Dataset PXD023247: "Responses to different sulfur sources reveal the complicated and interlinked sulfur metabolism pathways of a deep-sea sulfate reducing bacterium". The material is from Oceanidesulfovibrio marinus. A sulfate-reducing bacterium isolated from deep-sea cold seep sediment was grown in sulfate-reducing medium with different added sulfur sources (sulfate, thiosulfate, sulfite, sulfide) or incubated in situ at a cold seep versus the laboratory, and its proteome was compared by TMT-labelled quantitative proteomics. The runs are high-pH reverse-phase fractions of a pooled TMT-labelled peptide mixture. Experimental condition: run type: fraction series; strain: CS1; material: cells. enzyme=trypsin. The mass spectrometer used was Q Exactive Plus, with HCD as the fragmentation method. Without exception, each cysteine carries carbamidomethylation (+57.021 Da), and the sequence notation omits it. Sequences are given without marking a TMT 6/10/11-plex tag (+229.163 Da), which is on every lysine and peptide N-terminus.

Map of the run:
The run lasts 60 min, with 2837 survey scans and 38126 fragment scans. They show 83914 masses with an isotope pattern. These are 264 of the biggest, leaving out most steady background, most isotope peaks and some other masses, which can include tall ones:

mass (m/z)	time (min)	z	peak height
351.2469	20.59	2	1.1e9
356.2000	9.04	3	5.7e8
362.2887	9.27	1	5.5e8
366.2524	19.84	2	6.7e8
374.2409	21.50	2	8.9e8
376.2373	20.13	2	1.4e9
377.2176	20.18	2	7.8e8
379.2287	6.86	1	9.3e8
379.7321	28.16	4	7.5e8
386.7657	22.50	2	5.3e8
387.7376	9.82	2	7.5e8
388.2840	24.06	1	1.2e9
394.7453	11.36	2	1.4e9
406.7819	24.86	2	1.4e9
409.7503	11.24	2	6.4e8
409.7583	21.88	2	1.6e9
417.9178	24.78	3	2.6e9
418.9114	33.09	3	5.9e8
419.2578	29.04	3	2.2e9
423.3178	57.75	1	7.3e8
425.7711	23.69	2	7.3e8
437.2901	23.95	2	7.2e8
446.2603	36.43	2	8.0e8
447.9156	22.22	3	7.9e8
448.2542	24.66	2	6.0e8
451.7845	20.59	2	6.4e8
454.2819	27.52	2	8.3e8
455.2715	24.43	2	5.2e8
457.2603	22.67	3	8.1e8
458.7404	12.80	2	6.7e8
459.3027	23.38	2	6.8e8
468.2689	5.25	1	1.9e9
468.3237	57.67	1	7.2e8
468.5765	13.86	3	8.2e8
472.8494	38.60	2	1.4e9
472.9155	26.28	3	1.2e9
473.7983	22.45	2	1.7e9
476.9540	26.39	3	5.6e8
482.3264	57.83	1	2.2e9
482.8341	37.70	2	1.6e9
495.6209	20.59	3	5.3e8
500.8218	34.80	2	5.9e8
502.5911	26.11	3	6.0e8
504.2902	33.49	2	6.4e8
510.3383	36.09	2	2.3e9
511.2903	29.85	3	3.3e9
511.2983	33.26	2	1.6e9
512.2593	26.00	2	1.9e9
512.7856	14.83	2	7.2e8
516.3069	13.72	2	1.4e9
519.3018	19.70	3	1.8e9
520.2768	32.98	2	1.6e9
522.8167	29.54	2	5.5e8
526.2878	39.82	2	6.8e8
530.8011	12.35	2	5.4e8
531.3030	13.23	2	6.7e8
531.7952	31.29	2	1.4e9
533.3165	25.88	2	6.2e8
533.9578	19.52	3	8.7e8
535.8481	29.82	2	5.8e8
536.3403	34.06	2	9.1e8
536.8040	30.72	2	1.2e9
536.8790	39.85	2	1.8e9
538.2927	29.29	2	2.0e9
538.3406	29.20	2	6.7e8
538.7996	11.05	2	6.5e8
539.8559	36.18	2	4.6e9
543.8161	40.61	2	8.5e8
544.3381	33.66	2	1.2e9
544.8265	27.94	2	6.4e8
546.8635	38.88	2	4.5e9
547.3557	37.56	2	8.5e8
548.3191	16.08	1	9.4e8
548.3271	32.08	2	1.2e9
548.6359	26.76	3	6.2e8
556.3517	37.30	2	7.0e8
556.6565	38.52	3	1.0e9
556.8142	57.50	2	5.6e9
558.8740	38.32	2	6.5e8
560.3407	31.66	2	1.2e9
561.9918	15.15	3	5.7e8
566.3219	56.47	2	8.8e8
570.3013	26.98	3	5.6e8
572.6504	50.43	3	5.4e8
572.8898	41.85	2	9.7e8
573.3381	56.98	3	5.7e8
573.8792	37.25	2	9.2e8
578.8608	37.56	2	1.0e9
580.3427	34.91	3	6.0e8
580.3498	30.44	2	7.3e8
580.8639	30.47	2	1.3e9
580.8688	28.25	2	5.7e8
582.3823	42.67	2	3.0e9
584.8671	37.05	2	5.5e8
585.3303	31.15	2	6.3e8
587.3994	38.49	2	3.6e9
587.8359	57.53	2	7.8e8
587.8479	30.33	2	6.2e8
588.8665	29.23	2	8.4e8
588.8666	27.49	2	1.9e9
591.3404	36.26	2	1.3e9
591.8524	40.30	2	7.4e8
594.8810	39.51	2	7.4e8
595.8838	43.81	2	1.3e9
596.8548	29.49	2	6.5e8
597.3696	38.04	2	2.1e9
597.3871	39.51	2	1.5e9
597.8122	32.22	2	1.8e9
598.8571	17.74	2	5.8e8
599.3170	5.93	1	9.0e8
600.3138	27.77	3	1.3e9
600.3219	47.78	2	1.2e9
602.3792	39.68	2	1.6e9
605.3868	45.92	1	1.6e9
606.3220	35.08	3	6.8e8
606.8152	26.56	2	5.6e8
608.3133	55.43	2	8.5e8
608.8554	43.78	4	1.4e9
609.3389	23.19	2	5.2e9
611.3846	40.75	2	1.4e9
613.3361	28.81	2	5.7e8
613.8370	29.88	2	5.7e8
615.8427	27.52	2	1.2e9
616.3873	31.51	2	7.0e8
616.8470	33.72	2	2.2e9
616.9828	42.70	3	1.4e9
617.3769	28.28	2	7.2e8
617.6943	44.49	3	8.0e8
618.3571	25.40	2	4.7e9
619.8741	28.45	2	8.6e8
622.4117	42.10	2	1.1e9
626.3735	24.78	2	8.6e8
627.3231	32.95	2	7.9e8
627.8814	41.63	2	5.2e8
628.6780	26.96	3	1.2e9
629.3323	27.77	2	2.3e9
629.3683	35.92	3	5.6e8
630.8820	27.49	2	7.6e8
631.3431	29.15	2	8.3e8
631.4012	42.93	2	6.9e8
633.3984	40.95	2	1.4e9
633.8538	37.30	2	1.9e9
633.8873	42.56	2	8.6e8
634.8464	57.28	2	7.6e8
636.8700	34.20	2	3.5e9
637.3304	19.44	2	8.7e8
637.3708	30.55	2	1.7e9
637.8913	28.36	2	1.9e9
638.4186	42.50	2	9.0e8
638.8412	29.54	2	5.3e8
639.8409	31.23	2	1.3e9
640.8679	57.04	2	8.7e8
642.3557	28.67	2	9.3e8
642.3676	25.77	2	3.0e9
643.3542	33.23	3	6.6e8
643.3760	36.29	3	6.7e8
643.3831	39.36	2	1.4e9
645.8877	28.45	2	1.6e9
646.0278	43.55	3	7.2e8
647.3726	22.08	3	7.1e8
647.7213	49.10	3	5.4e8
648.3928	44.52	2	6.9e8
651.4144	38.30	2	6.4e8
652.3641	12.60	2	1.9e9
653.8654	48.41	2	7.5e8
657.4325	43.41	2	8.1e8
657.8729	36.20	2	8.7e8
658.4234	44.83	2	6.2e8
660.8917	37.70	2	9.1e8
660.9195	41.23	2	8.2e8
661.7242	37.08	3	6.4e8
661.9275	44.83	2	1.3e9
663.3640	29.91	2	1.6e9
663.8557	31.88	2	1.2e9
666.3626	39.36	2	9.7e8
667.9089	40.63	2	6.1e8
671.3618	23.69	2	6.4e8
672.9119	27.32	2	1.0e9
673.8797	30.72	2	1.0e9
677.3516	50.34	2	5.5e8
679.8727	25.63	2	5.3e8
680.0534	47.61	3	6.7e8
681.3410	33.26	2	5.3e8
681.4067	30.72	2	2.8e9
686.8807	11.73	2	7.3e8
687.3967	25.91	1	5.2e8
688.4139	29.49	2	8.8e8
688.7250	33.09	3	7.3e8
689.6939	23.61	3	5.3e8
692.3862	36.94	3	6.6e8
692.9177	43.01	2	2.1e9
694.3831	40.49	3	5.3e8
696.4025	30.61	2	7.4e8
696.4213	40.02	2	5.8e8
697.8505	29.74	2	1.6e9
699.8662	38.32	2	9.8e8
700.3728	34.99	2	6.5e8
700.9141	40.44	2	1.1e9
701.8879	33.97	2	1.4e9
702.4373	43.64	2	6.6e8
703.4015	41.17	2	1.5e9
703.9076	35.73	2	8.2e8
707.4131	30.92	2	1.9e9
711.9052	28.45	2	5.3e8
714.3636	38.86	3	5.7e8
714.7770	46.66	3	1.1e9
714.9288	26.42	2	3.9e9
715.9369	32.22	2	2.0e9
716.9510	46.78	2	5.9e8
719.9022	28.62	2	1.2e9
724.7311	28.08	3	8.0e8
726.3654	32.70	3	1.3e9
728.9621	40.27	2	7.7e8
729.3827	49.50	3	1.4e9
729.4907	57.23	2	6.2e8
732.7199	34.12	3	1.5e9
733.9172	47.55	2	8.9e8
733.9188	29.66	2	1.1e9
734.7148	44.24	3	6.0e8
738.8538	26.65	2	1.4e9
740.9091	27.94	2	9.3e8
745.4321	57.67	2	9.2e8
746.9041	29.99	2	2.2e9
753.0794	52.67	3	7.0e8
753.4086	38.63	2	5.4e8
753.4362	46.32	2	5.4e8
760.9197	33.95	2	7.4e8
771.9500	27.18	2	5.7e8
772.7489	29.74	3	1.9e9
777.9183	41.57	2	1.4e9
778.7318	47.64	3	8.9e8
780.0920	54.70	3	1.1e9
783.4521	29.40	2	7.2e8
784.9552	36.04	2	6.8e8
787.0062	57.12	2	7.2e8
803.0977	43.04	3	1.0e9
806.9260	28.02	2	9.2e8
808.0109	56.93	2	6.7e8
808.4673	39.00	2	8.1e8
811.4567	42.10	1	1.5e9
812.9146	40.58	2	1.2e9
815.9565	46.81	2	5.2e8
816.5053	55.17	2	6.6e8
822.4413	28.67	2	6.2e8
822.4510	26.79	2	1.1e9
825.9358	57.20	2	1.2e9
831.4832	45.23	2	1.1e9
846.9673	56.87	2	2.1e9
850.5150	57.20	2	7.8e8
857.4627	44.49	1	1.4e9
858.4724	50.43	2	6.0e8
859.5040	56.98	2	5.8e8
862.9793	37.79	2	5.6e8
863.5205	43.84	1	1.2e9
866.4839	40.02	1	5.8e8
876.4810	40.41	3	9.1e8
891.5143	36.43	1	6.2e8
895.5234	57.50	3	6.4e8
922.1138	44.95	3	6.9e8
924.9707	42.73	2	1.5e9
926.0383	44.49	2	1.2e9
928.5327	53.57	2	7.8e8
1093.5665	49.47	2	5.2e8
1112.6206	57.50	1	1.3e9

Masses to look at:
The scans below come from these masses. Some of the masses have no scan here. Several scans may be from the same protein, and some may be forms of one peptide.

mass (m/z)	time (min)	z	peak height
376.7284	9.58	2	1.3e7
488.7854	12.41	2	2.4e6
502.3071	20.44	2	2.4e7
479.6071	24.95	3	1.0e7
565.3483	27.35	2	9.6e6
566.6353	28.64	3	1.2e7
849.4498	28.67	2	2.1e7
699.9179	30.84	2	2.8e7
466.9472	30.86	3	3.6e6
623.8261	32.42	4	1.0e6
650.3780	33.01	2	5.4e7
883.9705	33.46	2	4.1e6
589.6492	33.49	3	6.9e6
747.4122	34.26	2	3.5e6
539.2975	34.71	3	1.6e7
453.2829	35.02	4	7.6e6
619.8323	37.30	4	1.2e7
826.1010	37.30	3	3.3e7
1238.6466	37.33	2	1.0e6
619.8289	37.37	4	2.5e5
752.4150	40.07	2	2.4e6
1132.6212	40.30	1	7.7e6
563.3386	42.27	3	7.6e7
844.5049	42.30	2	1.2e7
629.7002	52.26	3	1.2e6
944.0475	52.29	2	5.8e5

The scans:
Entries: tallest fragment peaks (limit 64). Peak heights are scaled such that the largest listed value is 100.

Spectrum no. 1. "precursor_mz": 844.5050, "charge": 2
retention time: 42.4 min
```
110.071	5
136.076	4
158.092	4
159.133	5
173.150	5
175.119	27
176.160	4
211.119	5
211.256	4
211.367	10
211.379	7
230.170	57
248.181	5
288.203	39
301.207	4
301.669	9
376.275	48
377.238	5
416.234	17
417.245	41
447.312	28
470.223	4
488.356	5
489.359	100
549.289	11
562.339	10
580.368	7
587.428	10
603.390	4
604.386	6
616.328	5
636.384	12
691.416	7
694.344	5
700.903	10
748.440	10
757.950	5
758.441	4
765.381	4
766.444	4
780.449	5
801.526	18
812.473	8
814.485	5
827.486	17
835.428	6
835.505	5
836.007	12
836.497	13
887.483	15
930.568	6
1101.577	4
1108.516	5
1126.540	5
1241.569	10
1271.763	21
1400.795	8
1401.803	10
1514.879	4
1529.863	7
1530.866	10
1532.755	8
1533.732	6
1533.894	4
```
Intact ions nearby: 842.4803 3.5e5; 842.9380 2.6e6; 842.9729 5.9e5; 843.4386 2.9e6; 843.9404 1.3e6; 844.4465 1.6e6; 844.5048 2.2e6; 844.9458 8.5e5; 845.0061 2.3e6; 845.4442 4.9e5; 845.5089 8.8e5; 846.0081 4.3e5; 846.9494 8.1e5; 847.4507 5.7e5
Ranking:
* KVDEIIDELR, very high
Source protein: NADH-quinone oxidoreductase subunit NuoE (nuoE, A0A6P1ZG15)
Assignments:
m/z 230.170: intact tag
m/z 417.245: y3+
m/z 288.203: y2+
m/z 175.119: y1+
m/z 1271.763: b7+
m/z 801.526: b3+
m/z 887.483: y7+
m/z 636.384: b7++
m/z 700.903: b8++
m/z 748.440: b9-H2O++
m/z 1401.803: b8+ 13C
m/z 587.428: b1+
m/z 1400.795: b8+
m/z 930.568: b4+
m/z 835.505: p-H2O++
m/z 758.441: y6+
m/z 158.092: y1-NH3+
m/z 1101.577: y9+

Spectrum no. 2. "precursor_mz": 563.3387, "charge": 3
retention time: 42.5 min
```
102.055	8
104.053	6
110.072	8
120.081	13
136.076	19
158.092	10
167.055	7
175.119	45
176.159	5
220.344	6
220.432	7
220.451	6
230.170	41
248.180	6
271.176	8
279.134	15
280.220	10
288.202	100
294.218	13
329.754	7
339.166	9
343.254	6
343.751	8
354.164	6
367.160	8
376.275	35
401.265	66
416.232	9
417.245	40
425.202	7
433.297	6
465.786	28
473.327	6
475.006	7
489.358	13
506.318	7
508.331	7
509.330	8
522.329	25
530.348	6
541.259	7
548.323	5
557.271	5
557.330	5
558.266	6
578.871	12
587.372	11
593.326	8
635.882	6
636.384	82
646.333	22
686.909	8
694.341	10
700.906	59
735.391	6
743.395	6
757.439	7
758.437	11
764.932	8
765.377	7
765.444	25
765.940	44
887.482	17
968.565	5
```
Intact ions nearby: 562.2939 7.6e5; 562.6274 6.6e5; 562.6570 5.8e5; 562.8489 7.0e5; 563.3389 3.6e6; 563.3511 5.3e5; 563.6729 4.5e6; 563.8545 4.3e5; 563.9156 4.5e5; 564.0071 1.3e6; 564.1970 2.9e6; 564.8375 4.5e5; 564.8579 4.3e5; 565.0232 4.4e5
Same neutral mass as scan 1, at another charge and at about the same time. Recurring here: scan 1's b7++, b8++, y1+, y2+, y3+, y6+ and y7+.
Ranking:
* KVDEIIDELR, very high
Source protein: NADH-quinone oxidoreductase subunit NuoE (nuoE, A0A6P1ZG15)
Assignments:
m/z 288.202: y2+
m/z 636.384: b7++
m/z 401.265: b3++
m/z 700.906: b8++
m/z 175.119: y1+
m/z 230.170: intact tag
m/z 417.245: y3+
m/z 465.786: b4++
m/z 522.329: b5++
m/z 887.482: y7+
m/z 294.218: b1++
m/z 578.871: b6++
m/z 758.437: y6+
m/z 158.092: y1-NH3+
m/z 343.751: b2++
m/z 271.176: y2-NH3+
m/z 102.055: Imm-E
m/z 557.330: p-H2O+++

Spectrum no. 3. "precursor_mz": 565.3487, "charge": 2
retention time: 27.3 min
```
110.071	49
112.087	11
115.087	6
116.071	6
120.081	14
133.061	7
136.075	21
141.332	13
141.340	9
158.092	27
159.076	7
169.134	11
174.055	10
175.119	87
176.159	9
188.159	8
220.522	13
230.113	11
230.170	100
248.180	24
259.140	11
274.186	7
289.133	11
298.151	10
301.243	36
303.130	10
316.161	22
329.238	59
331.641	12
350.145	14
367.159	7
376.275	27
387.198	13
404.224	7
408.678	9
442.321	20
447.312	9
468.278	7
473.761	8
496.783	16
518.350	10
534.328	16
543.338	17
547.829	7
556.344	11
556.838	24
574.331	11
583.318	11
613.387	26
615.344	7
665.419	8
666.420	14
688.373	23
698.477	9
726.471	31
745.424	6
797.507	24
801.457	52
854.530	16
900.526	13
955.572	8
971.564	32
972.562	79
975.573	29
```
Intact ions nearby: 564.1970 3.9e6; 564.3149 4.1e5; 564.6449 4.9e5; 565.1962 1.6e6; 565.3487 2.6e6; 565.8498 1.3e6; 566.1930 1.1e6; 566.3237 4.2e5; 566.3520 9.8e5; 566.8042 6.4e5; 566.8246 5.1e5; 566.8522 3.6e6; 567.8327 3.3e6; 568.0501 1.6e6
Ranking:
* VINGLAGTR, very high
Source protein: Amidohydrolase (E8L03_17700, A0ABX6NJ18)
Assignments:
m/z 230.170: intact tag
m/z 175.119: y1+
m/z 329.238: b1+
m/z 801.457: y8+
m/z 301.243: a1+
m/z 726.471: b5+
m/z 158.092: y1-NH3+
m/z 613.387: b4+
m/z 797.507: b6+
m/z 556.838: p-NH3++
m/z 688.373: y7+
m/z 316.161: y3-NH3+
m/z 442.321: b2+
m/z 854.530: b7+
m/z 387.198: y4-NH3+
m/z 230.113: internal AGT
m/z 556.344: p-H2O++
m/z 112.087: Imm-R-NH3
m/z 259.140: y2-NH3+
m/z 574.331: y6+
m/z 698.477: a5+
m/z 955.572: b8+
m/z 159.076: internal GT
m/z 404.224: y4+

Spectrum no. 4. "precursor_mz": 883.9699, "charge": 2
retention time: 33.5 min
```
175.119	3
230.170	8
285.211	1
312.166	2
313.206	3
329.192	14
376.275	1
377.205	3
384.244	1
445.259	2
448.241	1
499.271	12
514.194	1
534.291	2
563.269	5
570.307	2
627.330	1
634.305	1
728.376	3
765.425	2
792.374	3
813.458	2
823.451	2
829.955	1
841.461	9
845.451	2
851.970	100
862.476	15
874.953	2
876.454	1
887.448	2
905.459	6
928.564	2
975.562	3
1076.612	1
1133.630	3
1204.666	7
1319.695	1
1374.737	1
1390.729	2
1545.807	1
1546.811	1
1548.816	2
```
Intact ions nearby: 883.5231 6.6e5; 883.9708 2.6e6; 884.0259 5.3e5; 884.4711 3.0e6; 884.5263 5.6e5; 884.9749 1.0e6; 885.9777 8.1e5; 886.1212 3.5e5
Ranking:
* M(ox)ADAGTLPPPLEGPR, very high
Source protein: indole-3-glycerol-phosphate synthase (E8L03_13425, A0ABX6NGZ5)
Assignments:
m/z 851.970: p-CH4SO++
m/z 862.476: y8+
m/z 329.192: y3+
m/z 499.271: b3-CH4SO+
m/z 841.461: b7-CH4SO+
m/z 230.170: intact tag
m/z 1204.666: y12+
m/z 905.459: b7+
m/z 563.269: b3+
m/z 377.205: b1+
m/z 175.119: y1+
m/z 728.376: b6-CH4SO+
m/z 1133.630: y11+
m/z 975.562: y9+
m/z 792.374: b6+
m/z 570.307: b4-CH4SO+
m/z 765.425: y7+
m/z 845.451: y8-NH3+
m/z 1390.729: y14+
m/z 312.166: y3-NH3+
m/z 534.291: internal PPPLE
m/z 887.448: b7-H2O+
m/z 1319.695: y13+
m/z 384.244: b2-CH4SO+
m/z 634.305: b4+
m/z 1374.737: b12-CH4SO+
m/z 448.241: b2+
m/z 627.330: b5-CH4SO+
m/z 1076.612: y10+

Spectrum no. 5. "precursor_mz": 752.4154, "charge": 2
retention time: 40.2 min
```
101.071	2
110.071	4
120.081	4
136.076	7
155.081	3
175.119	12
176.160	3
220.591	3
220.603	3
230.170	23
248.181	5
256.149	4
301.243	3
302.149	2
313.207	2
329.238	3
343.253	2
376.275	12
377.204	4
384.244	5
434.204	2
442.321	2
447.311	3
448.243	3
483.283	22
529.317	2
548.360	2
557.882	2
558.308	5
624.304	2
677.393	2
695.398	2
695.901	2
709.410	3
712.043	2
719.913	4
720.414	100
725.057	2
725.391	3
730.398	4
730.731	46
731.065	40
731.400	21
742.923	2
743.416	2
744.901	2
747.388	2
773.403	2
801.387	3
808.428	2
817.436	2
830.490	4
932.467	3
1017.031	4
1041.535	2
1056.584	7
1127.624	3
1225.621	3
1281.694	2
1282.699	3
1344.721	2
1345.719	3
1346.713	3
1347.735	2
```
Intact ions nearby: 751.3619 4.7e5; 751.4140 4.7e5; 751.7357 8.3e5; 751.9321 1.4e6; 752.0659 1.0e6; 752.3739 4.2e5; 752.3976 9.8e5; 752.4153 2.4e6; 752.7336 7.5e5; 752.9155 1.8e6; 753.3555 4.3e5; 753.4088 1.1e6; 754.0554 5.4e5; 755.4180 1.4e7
Ranking:
* M(ox)APEVPGFLAAR, high
Source protein: Sigma-54-dependent Fis family transcriptional regulator (DQK91_12770, A0A6P1ZFT8)
Assignments:
m/z 720.414: p-CH4SO++
m/z 230.170: intact tag
m/z 175.119: y1+
m/z 1056.584: y10+
m/z 384.244: b2-CH4SO+
m/z 377.204: b1+
m/z 120.081: Imm-F
m/z 830.490: y8+
m/z 1127.624: y11+
m/z 448.243: b2+
m/z 709.410: b5-CH4SO+
m/z 743.416: p-H2O++
m/z 773.403: b5+

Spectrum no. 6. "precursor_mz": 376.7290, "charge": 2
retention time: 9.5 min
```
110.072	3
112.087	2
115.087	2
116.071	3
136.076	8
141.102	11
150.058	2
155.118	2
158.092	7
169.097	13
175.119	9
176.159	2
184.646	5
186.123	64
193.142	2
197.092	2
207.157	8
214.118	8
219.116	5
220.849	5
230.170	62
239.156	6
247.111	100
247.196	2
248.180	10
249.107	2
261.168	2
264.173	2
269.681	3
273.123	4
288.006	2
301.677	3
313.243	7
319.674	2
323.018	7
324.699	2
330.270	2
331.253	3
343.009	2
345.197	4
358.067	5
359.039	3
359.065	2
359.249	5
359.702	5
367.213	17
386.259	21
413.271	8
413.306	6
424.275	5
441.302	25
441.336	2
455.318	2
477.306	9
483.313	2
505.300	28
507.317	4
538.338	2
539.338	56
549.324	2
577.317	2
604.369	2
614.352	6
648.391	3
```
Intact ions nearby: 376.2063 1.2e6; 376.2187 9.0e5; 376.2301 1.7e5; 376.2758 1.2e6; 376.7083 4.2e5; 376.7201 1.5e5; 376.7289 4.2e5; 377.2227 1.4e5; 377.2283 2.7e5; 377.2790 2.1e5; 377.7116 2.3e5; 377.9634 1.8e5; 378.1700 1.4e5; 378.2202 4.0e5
Ranking: no reliable match

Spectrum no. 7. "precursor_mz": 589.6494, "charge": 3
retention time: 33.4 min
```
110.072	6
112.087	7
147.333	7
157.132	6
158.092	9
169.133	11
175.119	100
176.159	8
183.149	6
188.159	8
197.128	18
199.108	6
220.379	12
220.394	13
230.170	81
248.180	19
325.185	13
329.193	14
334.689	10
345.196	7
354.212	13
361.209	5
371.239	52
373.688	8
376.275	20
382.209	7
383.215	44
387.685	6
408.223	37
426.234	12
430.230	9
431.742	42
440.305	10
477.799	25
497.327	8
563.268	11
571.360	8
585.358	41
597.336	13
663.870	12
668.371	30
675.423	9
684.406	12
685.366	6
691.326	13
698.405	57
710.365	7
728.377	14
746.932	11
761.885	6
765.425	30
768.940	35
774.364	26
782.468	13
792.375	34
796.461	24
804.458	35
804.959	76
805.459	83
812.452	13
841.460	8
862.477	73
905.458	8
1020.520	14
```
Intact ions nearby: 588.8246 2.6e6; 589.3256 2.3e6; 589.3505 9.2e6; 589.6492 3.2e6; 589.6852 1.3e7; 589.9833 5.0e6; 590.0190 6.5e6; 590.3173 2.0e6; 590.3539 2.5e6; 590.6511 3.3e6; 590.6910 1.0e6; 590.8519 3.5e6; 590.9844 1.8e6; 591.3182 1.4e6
The same neutral mass as scan 4, at another charge and at about the same time. Shared peaks include scan 4's b3+, b6+, b7+, y1+, y3+, y7+ and y8+.
Ranking:
* M(ox)ADAGTLPPPLEGPR, very high
Source protein: indole-3-glycerol-phosphate synthase (E8L03_13425, A0ABX6NGZ5)
Assignments:
m/z 175.119: y1+
m/z 230.170: intact tag
m/z 862.477: y8+
m/z 383.215: y7++
m/z 431.742: y8++
m/z 792.375: b6+
m/z 668.371: y6+
m/z 765.425: y7+
m/z 774.364: b6-H2O+
m/z 329.193: y3+
m/z 728.377: b6-CH4SO+
m/z 691.326: b5+
m/z 563.268: b3+
m/z 334.689: y6++
m/z 158.092: y1-NH3+
m/z 430.230: b2-H2O+
m/z 905.458: b7+
m/z 841.460: b7-CH4SO+
m/z 112.087: Imm-R-NH3

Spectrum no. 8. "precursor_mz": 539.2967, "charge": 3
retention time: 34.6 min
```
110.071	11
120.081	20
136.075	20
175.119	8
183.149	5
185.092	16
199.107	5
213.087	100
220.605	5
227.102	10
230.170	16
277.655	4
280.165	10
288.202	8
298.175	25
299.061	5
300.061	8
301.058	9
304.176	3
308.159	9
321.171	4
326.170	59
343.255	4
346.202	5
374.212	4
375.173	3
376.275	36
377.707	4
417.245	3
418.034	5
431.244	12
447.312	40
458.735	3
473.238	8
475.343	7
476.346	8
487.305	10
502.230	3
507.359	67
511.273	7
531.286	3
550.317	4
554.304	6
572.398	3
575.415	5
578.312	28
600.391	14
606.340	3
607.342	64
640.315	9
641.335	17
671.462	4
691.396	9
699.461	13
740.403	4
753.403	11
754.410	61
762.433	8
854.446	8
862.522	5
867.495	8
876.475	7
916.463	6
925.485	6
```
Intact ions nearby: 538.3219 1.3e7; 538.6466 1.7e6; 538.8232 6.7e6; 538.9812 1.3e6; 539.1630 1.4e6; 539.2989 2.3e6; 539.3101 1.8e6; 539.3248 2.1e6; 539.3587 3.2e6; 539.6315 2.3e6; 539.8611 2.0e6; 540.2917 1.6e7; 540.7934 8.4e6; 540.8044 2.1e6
Ranking:
* SNFLANVSHEIR, very high
Source protein: histidine kinase (E8L03_18350, A0ABX6NJB0)
Assignments:
m/z 578.312: b3+
m/z 120.081: Imm-F
m/z 641.335: y5+
m/z 230.170: intact tag
m/z 431.244: b2+
m/z 110.071: Imm-H
m/z 691.396: b4+
m/z 854.446: y7+
m/z 762.433: b5+
m/z 175.119: y1+
m/z 288.202: y2+
m/z 876.475: b6+
m/z 511.273: y9-NH3++
m/z 925.485: y8+
m/z 554.304: y4+
m/z 321.171: y5++
m/z 550.317: a3+
m/z 277.655: y4++
m/z 740.403: y6+
m/z 417.245: y3+
Further peaks fit a co-eluting peptide: SLGLVYIEHQAR, 3+, precursor 538.98. Ions: y3+ 374.212, b3+ 487.305, b4+ 600.391, y5+ 640.315, b5+ 699.461, y6+ 753.403, b6+ 862.522, y7+ 916.463

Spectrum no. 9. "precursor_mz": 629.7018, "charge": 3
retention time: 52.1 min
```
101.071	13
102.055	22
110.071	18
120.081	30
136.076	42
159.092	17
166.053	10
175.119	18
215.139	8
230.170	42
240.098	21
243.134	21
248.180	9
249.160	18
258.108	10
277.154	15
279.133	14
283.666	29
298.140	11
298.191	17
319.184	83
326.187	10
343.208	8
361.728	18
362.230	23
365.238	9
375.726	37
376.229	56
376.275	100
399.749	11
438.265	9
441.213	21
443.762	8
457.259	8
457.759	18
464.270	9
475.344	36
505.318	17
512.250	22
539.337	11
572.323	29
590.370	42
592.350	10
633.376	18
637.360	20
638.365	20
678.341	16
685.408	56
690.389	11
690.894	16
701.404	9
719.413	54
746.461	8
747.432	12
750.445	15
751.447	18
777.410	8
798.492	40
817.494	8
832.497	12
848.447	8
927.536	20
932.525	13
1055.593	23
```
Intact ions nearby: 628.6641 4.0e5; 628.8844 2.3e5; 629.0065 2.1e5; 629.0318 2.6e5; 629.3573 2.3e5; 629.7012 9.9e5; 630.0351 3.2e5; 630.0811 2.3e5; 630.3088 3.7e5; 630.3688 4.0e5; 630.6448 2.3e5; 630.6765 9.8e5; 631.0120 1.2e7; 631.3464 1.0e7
Ranking:
* VNELLEQIEN(deam)VK, very high
Source protein: Uncharacterized protein (DQK91_02315, A0A6P1ZLU3)
Assignments:
m/z 376.275: y1+
m/z 685.408: b4+
m/z 719.413: y4+
m/z 590.370: y3+
m/z 230.170: intact tag
m/z 798.492: b5+
m/z 475.344: y2+
m/z 572.323: b3+
m/z 1055.593: b7+
m/z 102.055: Imm-E
m/z 927.536: b6+
m/z 101.071: Imm-Q
m/z 832.497: y5+
m/z 701.404: y4-H2O+

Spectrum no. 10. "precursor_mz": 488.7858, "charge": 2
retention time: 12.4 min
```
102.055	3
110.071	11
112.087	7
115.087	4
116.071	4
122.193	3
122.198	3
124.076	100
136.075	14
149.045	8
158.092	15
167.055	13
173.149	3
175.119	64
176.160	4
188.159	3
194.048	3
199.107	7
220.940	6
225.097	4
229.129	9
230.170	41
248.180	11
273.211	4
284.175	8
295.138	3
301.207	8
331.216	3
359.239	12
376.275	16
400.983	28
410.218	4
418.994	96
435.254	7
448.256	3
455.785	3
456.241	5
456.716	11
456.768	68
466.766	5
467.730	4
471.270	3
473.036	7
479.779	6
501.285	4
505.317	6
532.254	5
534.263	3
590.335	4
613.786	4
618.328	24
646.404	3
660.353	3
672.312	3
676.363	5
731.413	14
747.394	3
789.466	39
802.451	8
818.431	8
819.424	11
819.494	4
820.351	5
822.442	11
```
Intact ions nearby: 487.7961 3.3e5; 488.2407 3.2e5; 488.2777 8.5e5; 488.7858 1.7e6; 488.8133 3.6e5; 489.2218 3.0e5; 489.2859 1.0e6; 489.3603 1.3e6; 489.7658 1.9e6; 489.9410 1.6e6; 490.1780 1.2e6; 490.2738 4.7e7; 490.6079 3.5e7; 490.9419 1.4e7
Ranking:
* ATSELAR, moderate
Source protein: histidine kinase (E8L03_18350, A0ABX6NJB0), if the peptide is right
Assignments:
m/z 175.119: y1+
m/z 230.170: intact tag
m/z 618.328: b4+
m/z 158.092: y1-NH3+
m/z 731.413: b5+
m/z 359.239: y3+
m/z 229.129: y2-NH3+
m/z 802.451: b6+
m/z 301.207: b1+
m/z 112.087: Imm-R-NH3
m/z 479.779: p-H2O++
m/z 676.363: y6+
m/z 273.211: a1+
m/z 590.335: a4+
m/z 102.055: Imm-E

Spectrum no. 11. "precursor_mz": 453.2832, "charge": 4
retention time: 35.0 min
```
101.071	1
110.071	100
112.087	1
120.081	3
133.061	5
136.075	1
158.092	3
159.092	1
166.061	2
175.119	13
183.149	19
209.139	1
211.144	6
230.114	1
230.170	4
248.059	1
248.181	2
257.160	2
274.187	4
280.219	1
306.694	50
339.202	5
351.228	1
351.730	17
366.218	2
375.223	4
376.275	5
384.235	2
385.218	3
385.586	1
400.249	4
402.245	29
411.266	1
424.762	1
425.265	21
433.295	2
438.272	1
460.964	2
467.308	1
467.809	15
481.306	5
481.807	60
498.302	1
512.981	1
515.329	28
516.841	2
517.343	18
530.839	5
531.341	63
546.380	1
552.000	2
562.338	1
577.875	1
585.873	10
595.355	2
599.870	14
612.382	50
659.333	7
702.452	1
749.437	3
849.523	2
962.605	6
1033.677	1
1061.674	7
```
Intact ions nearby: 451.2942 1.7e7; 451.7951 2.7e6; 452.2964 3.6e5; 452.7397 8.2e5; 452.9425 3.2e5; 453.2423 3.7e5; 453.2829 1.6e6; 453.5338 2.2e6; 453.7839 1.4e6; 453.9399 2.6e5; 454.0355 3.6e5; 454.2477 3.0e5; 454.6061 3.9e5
Ranking:
* KDFLVHPLQVR, very high
Source protein: indole-3-glycerol-phosphate synthase (E8L03_13425, A0ABX6NGZ5)
Assignments:
m/z 110.071: Imm-H
m/z 531.341: b5++
m/z 481.807: b4++
m/z 306.694: y5++
m/z 612.382: y5+
m/z 402.245: y3+
m/z 515.329: y4+
m/z 425.265: b3++
m/z 183.149: internal PL-CO
m/z 351.730: b2++
m/z 599.870: b6++
m/z 175.119: y1+
m/z 1061.674: b5+
m/z 211.144: internal PL
m/z 962.605: b4+
m/z 339.202: internal PLQ
m/z 230.170: intact tag
m/z 274.187: y2+
m/z 375.223: y6++
m/z 400.249: b6+++
m/z 158.092: y1-NH3+
m/z 749.437: y6+
m/z 120.081: Imm-F
m/z 385.218: y3-NH3+
m/z 595.355: y5-NH3+
m/z 384.235: y3-H2O+
m/z 849.523: b3+
m/z 257.160: y2-NH3+
m/z 702.452: b2+
m/z 424.762: y7++
m/z 1033.677: a5+
m/z 512.981: b9+++
m/z 498.302: y4-NH3+
m/z 101.071: Imm-Q
m/z 112.087: Imm-R-NH3
m/z 438.272: internal PLQV

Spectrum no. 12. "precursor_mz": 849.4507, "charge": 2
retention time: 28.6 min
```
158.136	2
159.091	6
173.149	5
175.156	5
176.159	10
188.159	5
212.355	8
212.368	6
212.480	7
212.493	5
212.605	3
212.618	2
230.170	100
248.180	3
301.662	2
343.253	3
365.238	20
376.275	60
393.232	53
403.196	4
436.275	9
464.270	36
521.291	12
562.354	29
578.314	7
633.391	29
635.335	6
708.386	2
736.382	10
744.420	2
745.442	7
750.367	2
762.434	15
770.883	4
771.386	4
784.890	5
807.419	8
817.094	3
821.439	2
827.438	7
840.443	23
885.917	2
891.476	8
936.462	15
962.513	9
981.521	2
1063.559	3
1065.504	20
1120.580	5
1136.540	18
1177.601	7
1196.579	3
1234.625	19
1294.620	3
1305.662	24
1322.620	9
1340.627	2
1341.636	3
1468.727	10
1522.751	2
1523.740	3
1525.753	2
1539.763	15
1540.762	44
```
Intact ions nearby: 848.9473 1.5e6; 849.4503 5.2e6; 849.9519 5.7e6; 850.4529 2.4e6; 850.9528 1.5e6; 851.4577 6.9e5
Ranking:
* YAGGGTAEEAWK, very high
Source protein: Amidohydrolase (E8L03_17700, A0ABX6NJ18)
Assignments:
m/z 230.170: intact tag
m/z 376.275: y1+
m/z 393.232: b1+
m/z 464.270: b2+
m/z 633.391: y3+
m/z 562.354: y2+
m/z 1305.662: y11+
m/z 840.443: p-H2O++
m/z 1065.504: b9+
m/z 365.238: a1+
m/z 1234.625: y10+
m/z 1136.540: b10+
m/z 936.462: b8+
m/z 762.434: y4+
m/z 521.291: b3+
m/z 736.382: b6+
m/z 1322.620: b11+
m/z 436.275: a2+
m/z 962.513: y6+
m/z 891.476: y5+
m/z 807.419: b7+
m/z 578.314: b4+
m/z 1177.601: y9+
m/z 635.335: b5+
m/z 159.091: Imm-W
m/z 1120.580: y8+
m/z 1294.620: a11+
m/z 1063.559: y7+
m/z 708.386: a6+
m/z 744.420: y4-H2O+

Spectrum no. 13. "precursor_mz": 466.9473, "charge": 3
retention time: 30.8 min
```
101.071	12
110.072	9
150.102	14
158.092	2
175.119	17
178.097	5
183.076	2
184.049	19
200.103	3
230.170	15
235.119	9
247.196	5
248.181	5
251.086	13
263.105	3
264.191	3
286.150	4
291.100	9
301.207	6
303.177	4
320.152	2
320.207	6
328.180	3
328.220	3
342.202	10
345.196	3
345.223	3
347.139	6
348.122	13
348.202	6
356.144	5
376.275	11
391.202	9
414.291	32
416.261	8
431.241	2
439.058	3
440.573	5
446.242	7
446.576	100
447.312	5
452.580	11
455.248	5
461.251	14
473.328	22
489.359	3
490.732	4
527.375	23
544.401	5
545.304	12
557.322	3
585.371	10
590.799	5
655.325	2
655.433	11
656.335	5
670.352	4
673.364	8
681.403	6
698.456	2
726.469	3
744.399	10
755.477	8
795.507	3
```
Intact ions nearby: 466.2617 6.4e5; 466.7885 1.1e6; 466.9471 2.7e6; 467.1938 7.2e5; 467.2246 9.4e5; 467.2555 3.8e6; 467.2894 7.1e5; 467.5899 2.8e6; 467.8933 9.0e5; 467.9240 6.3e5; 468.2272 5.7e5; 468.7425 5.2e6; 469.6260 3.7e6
Ranking:
* ALLQAQELQR, very high
Source protein: histidine kinase (E8L03_18350, A0ABX6NJB0)
Assignments:
m/z 414.291: b2+
m/z 527.375: b3+
m/z 175.119: y1+
m/z 230.170: intact tag
m/z 101.071: Imm-Q
m/z 545.304: y4+
m/z 655.433: b4+
m/z 744.399: y6+
m/z 673.364: y5+
m/z 416.261: y3+
m/z 301.207: b1+
m/z 656.335: y5-NH3+
m/z 303.177: y2+
m/z 286.150: y2-NH3+
m/z 726.469: b5+
m/z 328.180: y5-H2O++
m/z 158.092: y1-NH3+

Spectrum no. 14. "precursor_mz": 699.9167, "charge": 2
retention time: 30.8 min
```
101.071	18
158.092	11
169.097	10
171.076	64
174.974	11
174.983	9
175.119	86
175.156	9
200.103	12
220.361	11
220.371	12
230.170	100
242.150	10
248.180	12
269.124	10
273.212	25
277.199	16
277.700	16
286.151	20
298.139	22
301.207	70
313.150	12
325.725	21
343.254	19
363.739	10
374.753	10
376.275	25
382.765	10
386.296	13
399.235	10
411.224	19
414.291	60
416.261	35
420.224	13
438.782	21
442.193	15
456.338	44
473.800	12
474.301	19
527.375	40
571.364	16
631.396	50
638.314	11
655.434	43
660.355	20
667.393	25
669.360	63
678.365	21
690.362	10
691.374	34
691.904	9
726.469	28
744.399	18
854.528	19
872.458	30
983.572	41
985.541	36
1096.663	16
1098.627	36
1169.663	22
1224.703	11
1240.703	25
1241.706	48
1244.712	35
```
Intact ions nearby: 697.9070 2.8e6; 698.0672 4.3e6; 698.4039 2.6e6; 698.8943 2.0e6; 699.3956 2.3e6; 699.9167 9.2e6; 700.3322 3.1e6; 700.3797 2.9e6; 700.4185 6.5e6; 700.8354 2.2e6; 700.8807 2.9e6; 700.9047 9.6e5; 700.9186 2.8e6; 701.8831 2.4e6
Same neutral mass as scan 13, at another charge and at about the same time. Recurring here: scan 13's b1+, b2+, b3+, b4+, b5+, y1+, y3+ and y6+.
Ranking:
* ALLQAQELQR, very high
Source protein: histidine kinase (E8L03_18350, A0ABX6NJB0)
Assignments:
m/z 230.170: intact tag
m/z 175.119: y1+
m/z 301.207: b1+
m/z 414.291: b2+
m/z 655.434: b4+
m/z 983.572: b7+
m/z 527.375: b3+
m/z 1098.627: y9+
m/z 985.541: y8+
m/z 416.261: y3+
m/z 872.458: y7+
m/z 726.469: b5+
m/z 273.212: a1+
m/z 286.151: y2-NH3+
m/z 854.528: b6+
m/z 744.399: y6+
m/z 101.071: Imm-Q
m/z 1096.663: b8+
m/z 386.296: a2+
m/z 1224.703: b9+
m/z 158.092: y1-NH3+
m/z 399.235: y3-NH3+

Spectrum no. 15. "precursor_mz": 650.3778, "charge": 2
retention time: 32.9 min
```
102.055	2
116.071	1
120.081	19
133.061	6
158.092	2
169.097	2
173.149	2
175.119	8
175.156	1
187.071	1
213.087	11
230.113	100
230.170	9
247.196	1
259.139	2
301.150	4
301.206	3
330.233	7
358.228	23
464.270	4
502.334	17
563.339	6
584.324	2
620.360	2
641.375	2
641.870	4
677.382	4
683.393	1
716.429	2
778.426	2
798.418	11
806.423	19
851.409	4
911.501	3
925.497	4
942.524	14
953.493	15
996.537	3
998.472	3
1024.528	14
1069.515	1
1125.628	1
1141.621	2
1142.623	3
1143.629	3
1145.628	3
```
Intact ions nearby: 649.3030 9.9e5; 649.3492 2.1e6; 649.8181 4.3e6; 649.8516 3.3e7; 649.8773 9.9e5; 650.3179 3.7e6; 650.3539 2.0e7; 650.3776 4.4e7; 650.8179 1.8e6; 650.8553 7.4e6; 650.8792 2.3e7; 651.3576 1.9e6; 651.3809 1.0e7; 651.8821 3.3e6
Ranking:
* QPEVDLLTR, very high
Source protein: indole-3-glycerol-phosphate synthase (E8L03_13425, A0ABX6NGZ5)
Assignments:
m/z 358.228: b1+
m/z 502.334: y4+
m/z 942.524: y8+
m/z 798.418: b5+
m/z 230.170: intact tag
m/z 175.119: y1+
m/z 330.233: a1+
m/z 925.497: y8-NH3+
m/z 911.501: b6+
m/z 259.139: y2-NH3+
m/z 584.324: b3+
m/z 102.055: Imm-E
m/z 158.092: y1-NH3+
m/z 716.429: y6+
m/z 641.375: p-H2O++
m/z 683.393: b4+
m/z 1125.628: b8+

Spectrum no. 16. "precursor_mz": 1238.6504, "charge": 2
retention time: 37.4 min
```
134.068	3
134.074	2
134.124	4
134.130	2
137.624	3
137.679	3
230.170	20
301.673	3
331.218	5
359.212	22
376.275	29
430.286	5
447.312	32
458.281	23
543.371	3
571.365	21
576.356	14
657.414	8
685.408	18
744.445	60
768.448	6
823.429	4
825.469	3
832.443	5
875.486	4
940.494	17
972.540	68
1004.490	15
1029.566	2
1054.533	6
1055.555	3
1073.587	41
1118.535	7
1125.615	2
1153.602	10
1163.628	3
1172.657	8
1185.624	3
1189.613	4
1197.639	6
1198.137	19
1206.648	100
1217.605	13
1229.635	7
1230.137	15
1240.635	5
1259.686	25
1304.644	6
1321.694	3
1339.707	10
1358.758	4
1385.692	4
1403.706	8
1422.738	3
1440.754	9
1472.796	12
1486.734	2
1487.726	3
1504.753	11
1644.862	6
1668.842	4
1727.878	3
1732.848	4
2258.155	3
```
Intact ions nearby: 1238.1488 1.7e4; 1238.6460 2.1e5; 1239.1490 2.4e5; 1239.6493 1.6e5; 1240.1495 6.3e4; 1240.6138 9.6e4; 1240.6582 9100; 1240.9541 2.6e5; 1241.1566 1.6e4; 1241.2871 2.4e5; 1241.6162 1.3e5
Ranking:
* EVLNM(ox)GDNVSVTPMPAEAK, very high
Source protein: Uncharacterized protein (DQK91_02315, A0A6P1ZLU3)
Assignments:
m/z 1206.648: p-CH4SO++
m/z 972.540: y7+
m/z 744.445: y5+
m/z 1073.587: y8+
m/z 447.312: y2+
m/z 376.275: y1+
m/z 1259.686: y10+
m/z 458.281: b2+
m/z 359.212: b1+
m/z 571.365: b3+
m/z 230.170: intact tag
m/z 685.408: b4+
m/z 940.494: b7-CH4SO+
m/z 1004.490: b7+
m/z 1230.137: p-NH3++
m/z 576.356: y3+
m/z 1217.605: b9+
m/z 1472.796: y12+
m/z 1504.753: b12+
m/z 1153.602: b9-CH4SO+
m/z 1339.707: b11-CH4SO+
m/z 1440.754: b12-CH4SO+
m/z 1403.706: b11+
m/z 657.414: a4+
m/z 1172.657: y9+
m/z 1118.535: b8+
m/z 1229.635: p-H2O++
m/z 768.448: b5-CH4SO+
m/z 1054.533: b8-CH4SO+
m/z 1304.644: b10+
m/z 832.443: b5+
m/z 430.286: a2+
m/z 1240.635: b10-CH4SO+
m/z 331.218: a1+
m/z 1385.692: b11-H2O+
m/z 1189.613: a9+
m/z 1732.848: b14+
m/z 875.486: y6+
m/z 1668.842: b14-CH4SO+
m/z 1358.758: y11+
m/z 543.371: a3+
m/z 1487.726: b12-NH3+
m/z 1727.878: y15-CH4SO+
m/z 825.469: b6-CH4SO+
m/z 1486.734: b12-H2O+

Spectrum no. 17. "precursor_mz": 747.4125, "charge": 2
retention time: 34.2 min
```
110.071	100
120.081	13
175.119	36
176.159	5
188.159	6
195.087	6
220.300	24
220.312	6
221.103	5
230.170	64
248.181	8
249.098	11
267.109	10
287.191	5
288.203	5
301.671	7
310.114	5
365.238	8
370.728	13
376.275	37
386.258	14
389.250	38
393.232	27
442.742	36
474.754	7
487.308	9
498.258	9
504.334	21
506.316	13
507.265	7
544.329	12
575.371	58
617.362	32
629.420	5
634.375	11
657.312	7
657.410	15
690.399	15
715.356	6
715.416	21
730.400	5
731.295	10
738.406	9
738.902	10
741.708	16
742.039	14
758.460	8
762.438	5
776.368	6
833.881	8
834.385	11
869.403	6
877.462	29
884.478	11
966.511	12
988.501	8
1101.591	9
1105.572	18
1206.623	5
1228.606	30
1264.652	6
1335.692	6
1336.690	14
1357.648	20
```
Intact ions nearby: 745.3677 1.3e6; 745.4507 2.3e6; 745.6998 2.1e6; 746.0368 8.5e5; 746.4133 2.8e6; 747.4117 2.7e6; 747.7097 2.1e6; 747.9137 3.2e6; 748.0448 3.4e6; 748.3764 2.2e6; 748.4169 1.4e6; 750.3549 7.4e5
Ranking:
* YLQQDLDTIR, very high
Source protein: histidine kinase (E8L03_18350, A0ABX6NJB0)
Assignments:
m/z 230.170: intact tag
m/z 389.250: y3+
m/z 175.119: y1+
m/z 617.362: y5+
m/z 877.462: b5+
m/z 393.232: b1+
m/z 1105.572: b7+
m/z 506.316: b2+
m/z 634.375: b3+
m/z 738.902: p-NH3++
m/z 738.406: p-H2O++
m/z 1101.591: y9+
m/z 365.238: a1+
m/z 988.501: y8+
m/z 715.356: y6-NH3+
m/z 288.203: y2+
m/z 762.438: b4+
m/z 1206.623: b8+

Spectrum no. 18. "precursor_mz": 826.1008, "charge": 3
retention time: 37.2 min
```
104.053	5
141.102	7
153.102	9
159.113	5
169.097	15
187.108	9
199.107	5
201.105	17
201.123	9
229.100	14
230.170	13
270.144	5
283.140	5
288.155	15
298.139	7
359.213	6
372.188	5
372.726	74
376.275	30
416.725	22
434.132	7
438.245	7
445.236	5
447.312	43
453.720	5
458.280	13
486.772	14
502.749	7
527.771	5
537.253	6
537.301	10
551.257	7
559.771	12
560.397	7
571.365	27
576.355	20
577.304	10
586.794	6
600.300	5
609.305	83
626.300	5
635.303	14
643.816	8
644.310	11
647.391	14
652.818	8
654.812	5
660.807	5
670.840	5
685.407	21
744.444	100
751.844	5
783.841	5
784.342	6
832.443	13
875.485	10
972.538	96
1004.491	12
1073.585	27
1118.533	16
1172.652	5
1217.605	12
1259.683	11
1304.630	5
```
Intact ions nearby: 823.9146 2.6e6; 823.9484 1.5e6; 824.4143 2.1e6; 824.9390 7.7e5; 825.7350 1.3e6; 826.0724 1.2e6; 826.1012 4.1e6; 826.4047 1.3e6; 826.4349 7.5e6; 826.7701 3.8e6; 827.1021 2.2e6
The same neutral mass as scan 16, at another charge and at about the same time. Recurring here: scan 16's y2+, y3+, y5+, y6+, y7+, y8+, y9+ and y10+.
Ranking:
* EVLNM(ox)GDNVSVTPMPAEAK, very high
Source protein: Uncharacterized protein (DQK91_02315, A0A6P1ZLU3)
Assignments:
m/z 744.444: y5+
m/z 972.538: y7+
m/z 372.726: y5++
m/z 447.312: y2+
m/z 376.275: y1+
m/z 571.365: b3+
m/z 1073.585: y8+
m/z 685.407: b4+
m/z 576.355: y3+
m/z 201.105: internal PM-CO
m/z 1118.533: b8+
m/z 288.155: internal SVT
m/z 169.097: internal PA
m/z 486.772: y7++
m/z 229.100: internal PM
m/z 647.391: y4+
m/z 230.170: intact tag
m/z 832.443: b5+
m/z 458.280: b2+
m/z 1217.605: b9+
m/z 1004.491: b7+
m/z 1259.683: y10+
m/z 875.485: y6+
m/z 537.301: y8++
m/z 201.123: internal VT
m/z 187.108: internal VS
m/z 434.132: internal NM(ox)GD
m/z 141.102: internal PA-CO
m/z 298.139: internal PAE
m/z 438.245: y6++
m/z 359.213: b1+
m/z 1304.630: b10+
m/z 1172.652: y9+
m/z 104.053: Imm-M
m/z 199.107: internal TP
m/z 270.144: internal SVT-H2O
m/z 159.113: internal VS-CO

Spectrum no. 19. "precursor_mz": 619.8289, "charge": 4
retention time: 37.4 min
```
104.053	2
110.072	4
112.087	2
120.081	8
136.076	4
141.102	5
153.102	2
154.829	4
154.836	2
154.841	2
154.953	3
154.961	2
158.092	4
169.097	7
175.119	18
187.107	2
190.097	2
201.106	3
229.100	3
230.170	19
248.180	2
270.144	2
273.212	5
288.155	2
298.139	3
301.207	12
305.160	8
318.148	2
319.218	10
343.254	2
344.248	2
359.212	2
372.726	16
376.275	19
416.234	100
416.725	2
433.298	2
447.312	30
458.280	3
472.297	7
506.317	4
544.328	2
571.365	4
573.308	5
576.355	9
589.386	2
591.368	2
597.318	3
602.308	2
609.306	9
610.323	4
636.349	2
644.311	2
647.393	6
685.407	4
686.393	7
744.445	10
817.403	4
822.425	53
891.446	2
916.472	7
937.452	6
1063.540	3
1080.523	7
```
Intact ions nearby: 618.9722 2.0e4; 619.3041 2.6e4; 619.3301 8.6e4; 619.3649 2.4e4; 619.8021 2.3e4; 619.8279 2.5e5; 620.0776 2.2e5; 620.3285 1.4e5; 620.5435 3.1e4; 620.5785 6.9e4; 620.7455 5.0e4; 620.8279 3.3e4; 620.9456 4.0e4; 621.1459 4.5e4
The same neutral mass as scan 16, at another charge and at about the same time. Shared peaks include scan 16's b1+, b2+, b3+, b4+, y1+, y2+, y3+ and y5+.
Ranking:
* EVLNM(ox)GDNVSVTPMPAEAK, high
Source protein: Uncharacterized protein (DQK91_02315, A0A6P1ZLU3)
Assignments:
m/z 447.312: y2+
m/z 376.275: y1+
m/z 230.170: intact tag
m/z 372.726: y5++
m/z 744.445: y5+
m/z 576.355: y3+
m/z 647.393: y4+
m/z 571.365: b3+
m/z 685.407: b4+
m/z 458.280: b2+
m/z 298.139: internal PAE
m/z 359.212: b1+
m/z 104.053: Imm-M
m/z 270.144: internal SVT-H2O
m/z 288.155: internal SVT

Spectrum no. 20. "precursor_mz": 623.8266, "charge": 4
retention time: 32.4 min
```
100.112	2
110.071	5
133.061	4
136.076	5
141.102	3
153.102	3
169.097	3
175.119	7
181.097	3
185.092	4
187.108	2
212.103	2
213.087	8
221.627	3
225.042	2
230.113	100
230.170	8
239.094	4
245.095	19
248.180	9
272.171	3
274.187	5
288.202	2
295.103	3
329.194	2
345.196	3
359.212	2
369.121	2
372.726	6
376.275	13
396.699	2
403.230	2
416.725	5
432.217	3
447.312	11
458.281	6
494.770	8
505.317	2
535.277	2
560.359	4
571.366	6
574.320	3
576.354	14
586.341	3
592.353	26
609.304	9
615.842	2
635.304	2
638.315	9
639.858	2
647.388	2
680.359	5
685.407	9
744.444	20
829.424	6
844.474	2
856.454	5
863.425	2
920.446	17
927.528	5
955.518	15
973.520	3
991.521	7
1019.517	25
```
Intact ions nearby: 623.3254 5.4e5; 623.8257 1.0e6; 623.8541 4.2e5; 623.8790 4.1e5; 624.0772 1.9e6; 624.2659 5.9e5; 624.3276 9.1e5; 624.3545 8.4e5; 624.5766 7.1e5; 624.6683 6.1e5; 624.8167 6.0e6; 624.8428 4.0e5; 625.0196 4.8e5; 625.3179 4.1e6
Compared with scan 19, the neutral mass is about 15.99 Da heavier. Recurring here: that scan's b3+, b4+, y1+, y2+, y3+, y4+, y5+ and y5++.
Ranking:
* EVLNM(ox)GDNVSVTPM(ox)PAEAK, very high
Source protein: Uncharacterized protein (DQK91_02315, A0A6P1ZLU3)
Assignments:
m/z 744.444: y5+
m/z 576.354: y3+
m/z 376.275: y1+
m/z 447.312: y2+
m/z 685.407: b4+
m/z 230.170: intact tag
m/z 494.770: y7++
m/z 372.726: y5++
m/z 571.366: b3+
m/z 458.281: b2+
m/z 647.388: y4+
m/z 359.212: b1+

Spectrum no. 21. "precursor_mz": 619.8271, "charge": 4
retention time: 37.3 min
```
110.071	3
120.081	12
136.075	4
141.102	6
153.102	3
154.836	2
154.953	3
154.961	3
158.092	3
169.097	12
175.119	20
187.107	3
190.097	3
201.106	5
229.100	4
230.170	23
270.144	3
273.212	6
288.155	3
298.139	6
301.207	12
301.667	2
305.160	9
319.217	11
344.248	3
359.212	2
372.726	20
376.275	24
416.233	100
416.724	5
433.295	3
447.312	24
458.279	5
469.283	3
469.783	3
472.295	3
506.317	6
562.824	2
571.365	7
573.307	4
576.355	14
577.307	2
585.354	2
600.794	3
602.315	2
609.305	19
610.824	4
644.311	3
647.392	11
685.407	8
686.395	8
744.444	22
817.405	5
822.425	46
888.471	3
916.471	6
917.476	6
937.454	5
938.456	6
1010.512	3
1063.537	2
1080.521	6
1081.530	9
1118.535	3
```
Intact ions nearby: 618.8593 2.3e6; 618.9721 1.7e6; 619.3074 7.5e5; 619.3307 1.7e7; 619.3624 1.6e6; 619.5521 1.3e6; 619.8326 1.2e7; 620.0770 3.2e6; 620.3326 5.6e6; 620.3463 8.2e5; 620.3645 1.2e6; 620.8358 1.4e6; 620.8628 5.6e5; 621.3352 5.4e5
The same neutral mass as scan 18, in a different charge state and at about the same time. Shared peaks include scan 18's b4+, b8+, y1+, y2+, y3+, y4+, y5+ and y5++.
Ranking:
* EVLNM(ox)GDNVSVTPMPAEAK, very high
Source protein: Uncharacterized protein (DQK91_02315, A0A6P1ZLU3)
Assignments:
m/z 376.275: y1+
m/z 447.312: y2+
m/z 230.170: intact tag
m/z 744.444: y5+
m/z 372.726: y5++
m/z 576.355: y3+
m/z 647.392: y4+
m/z 685.407: b4+
m/z 571.365: b3+
m/z 298.139: internal PAE
m/z 458.279: b2+
m/z 288.155: internal SVT
m/z 270.144: internal SVT-H2O
m/z 1118.535: b8+
m/z 359.212: b1+

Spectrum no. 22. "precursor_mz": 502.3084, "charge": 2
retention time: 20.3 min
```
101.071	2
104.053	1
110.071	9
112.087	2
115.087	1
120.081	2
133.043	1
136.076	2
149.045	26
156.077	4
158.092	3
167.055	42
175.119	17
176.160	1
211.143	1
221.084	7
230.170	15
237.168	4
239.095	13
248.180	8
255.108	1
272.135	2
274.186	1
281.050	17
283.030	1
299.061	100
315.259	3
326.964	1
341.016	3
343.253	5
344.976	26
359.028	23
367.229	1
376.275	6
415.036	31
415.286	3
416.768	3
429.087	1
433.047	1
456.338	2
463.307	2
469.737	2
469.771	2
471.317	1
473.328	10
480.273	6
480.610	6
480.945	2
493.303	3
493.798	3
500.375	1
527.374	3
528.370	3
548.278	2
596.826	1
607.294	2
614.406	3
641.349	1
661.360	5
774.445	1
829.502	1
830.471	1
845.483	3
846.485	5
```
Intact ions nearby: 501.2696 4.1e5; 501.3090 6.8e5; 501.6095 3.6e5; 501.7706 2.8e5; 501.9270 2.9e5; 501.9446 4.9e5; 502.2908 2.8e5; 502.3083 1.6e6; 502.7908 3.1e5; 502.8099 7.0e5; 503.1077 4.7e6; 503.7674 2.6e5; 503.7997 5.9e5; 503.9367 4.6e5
Ranking:
* ILASTNR, moderate
* LISATNR, very low
Source protein: Sigma-54-dependent Fis family transcriptional regulator (DQK91_12770, A0A6P1ZFT8), if the peptide is right
Assignments under the best match:
m/z 175.119: y1+
m/z 230.170: intact tag
m/z 661.360: y6+
m/z 343.253: b1+
m/z 493.798: p-NH3++
m/z 158.092: y1-NH3+
m/z 493.303: p-H2O++
m/z 527.374: b3+
m/z 315.259: a1+
m/z 614.406: b4+
m/z 112.087: Imm-R-NH3
m/z 456.338: b2+
m/z 272.135: y2-NH3+
m/z 548.278: y5+
m/z 829.502: b6+

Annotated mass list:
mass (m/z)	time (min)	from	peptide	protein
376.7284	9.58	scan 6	unassigned	-
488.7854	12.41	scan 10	ATSELAR (uncertain)	histidine kinase (A0ABX6NJB0), if the peptide is right
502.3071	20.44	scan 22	ILASTNR (uncertain)	Sigma-54-dependent Fis family transcriptional regulator (A0A6P1ZFT8), if the peptide is right
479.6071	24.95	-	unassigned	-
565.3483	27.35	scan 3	VINGLAGTR	Amidohydrolase (A0ABX6NJ18)
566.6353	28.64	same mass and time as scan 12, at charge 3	YAGGGTAEEAWK	Amidohydrolase (A0ABX6NJ18)
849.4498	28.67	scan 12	YAGGGTAEEAWK	Amidohydrolase (A0ABX6NJ18)
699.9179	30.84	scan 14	ALLQAQELQR	histidine kinase (A0ABX6NJB0)
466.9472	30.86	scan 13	ALLQAQELQR	histidine kinase (A0ABX6NJB0)
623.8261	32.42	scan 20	EVLNM(ox)GDNVSVTPM(ox)PAEAK	Uncharacterized protein (A0A6P1ZLU3)
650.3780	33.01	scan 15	QPEVDLLTR	indole-3-glycerol-phosphate synthase (A0ABX6NGZ5)
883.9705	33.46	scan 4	M(ox)ADAGTLPPPLEGPR	indole-3-glycerol-phosphate synthase (A0ABX6NGZ5)
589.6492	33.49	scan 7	M(ox)ADAGTLPPPLEGPR	indole-3-glycerol-phosphate synthase (A0ABX6NGZ5)
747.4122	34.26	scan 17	YLQQDLDTIR	histidine kinase (A0ABX6NJB0)
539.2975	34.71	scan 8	SNFLANVSHEIR	histidine kinase (A0ABX6NJB0)
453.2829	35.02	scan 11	KDFLVHPLQVR	indole-3-glycerol-phosphate synthase (A0ABX6NGZ5)
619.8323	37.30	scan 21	EVLNM(ox)GDNVSVTPMPAEAK	Uncharacterized protein (A0A6P1ZLU3)
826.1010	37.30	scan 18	EVLNM(ox)GDNVSVTPMPAEAK	Uncharacterized protein (A0A6P1ZLU3)
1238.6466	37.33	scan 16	EVLNM(ox)GDNVSVTPMPAEAK	Uncharacterized protein (A0A6P1ZLU3)
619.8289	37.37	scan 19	EVLNM(ox)GDNVSVTPMPAEAK	Uncharacterized protein (A0A6P1ZLU3)
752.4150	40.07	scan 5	M(ox)APEVPGFLAAR	Sigma-54-dependent Fis family transcriptional regulator (A0A6P1ZFT8)
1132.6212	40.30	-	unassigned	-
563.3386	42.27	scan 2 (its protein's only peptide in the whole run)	KVDEIIDELR	nuoE (rests on one peptide)
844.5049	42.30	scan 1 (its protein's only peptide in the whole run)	KVDEIIDELR	nuoE (rests on one peptide)
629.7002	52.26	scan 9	VNELLEQIEN(deam)VK	Uncharacterized protein (A0A6P1ZLU3)
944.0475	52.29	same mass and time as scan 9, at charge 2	VNELLEQIEN(deam)VK	Uncharacterized protein (A0A6P1ZLU3)

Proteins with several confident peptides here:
- Scans 3 and 12: 2 peptides of Amidohydrolase (E8L03_17700, A0ABX6NJ18). These scans cover residues 200-208 and 328-339 of its 481 residues.
- Scans 4, 7, 11 and 15: 3 peptides of indole-3-glycerol-phosphate synthase (E8L03_13425, A0ABX6NGZ5). These scans cover residues 10-33 and 111-121 of its 255 residues.
- Scans 8, 13, 14 and 17: 3 peptides of histidine kinase (E8L03_18350, A0ABX6NJB0). These scans cover residues 276-285, 339-348 and 457-468 of its 983 residues. Scan 10 may belong here too.
- Scans 9, 16, 18, 19, 20 and 21: 2 peptides of Uncharacterized protein (DQK91_02315, A0A6P1ZLU3). These scans cover residues 71-89 and 170-181 of its 227 residues.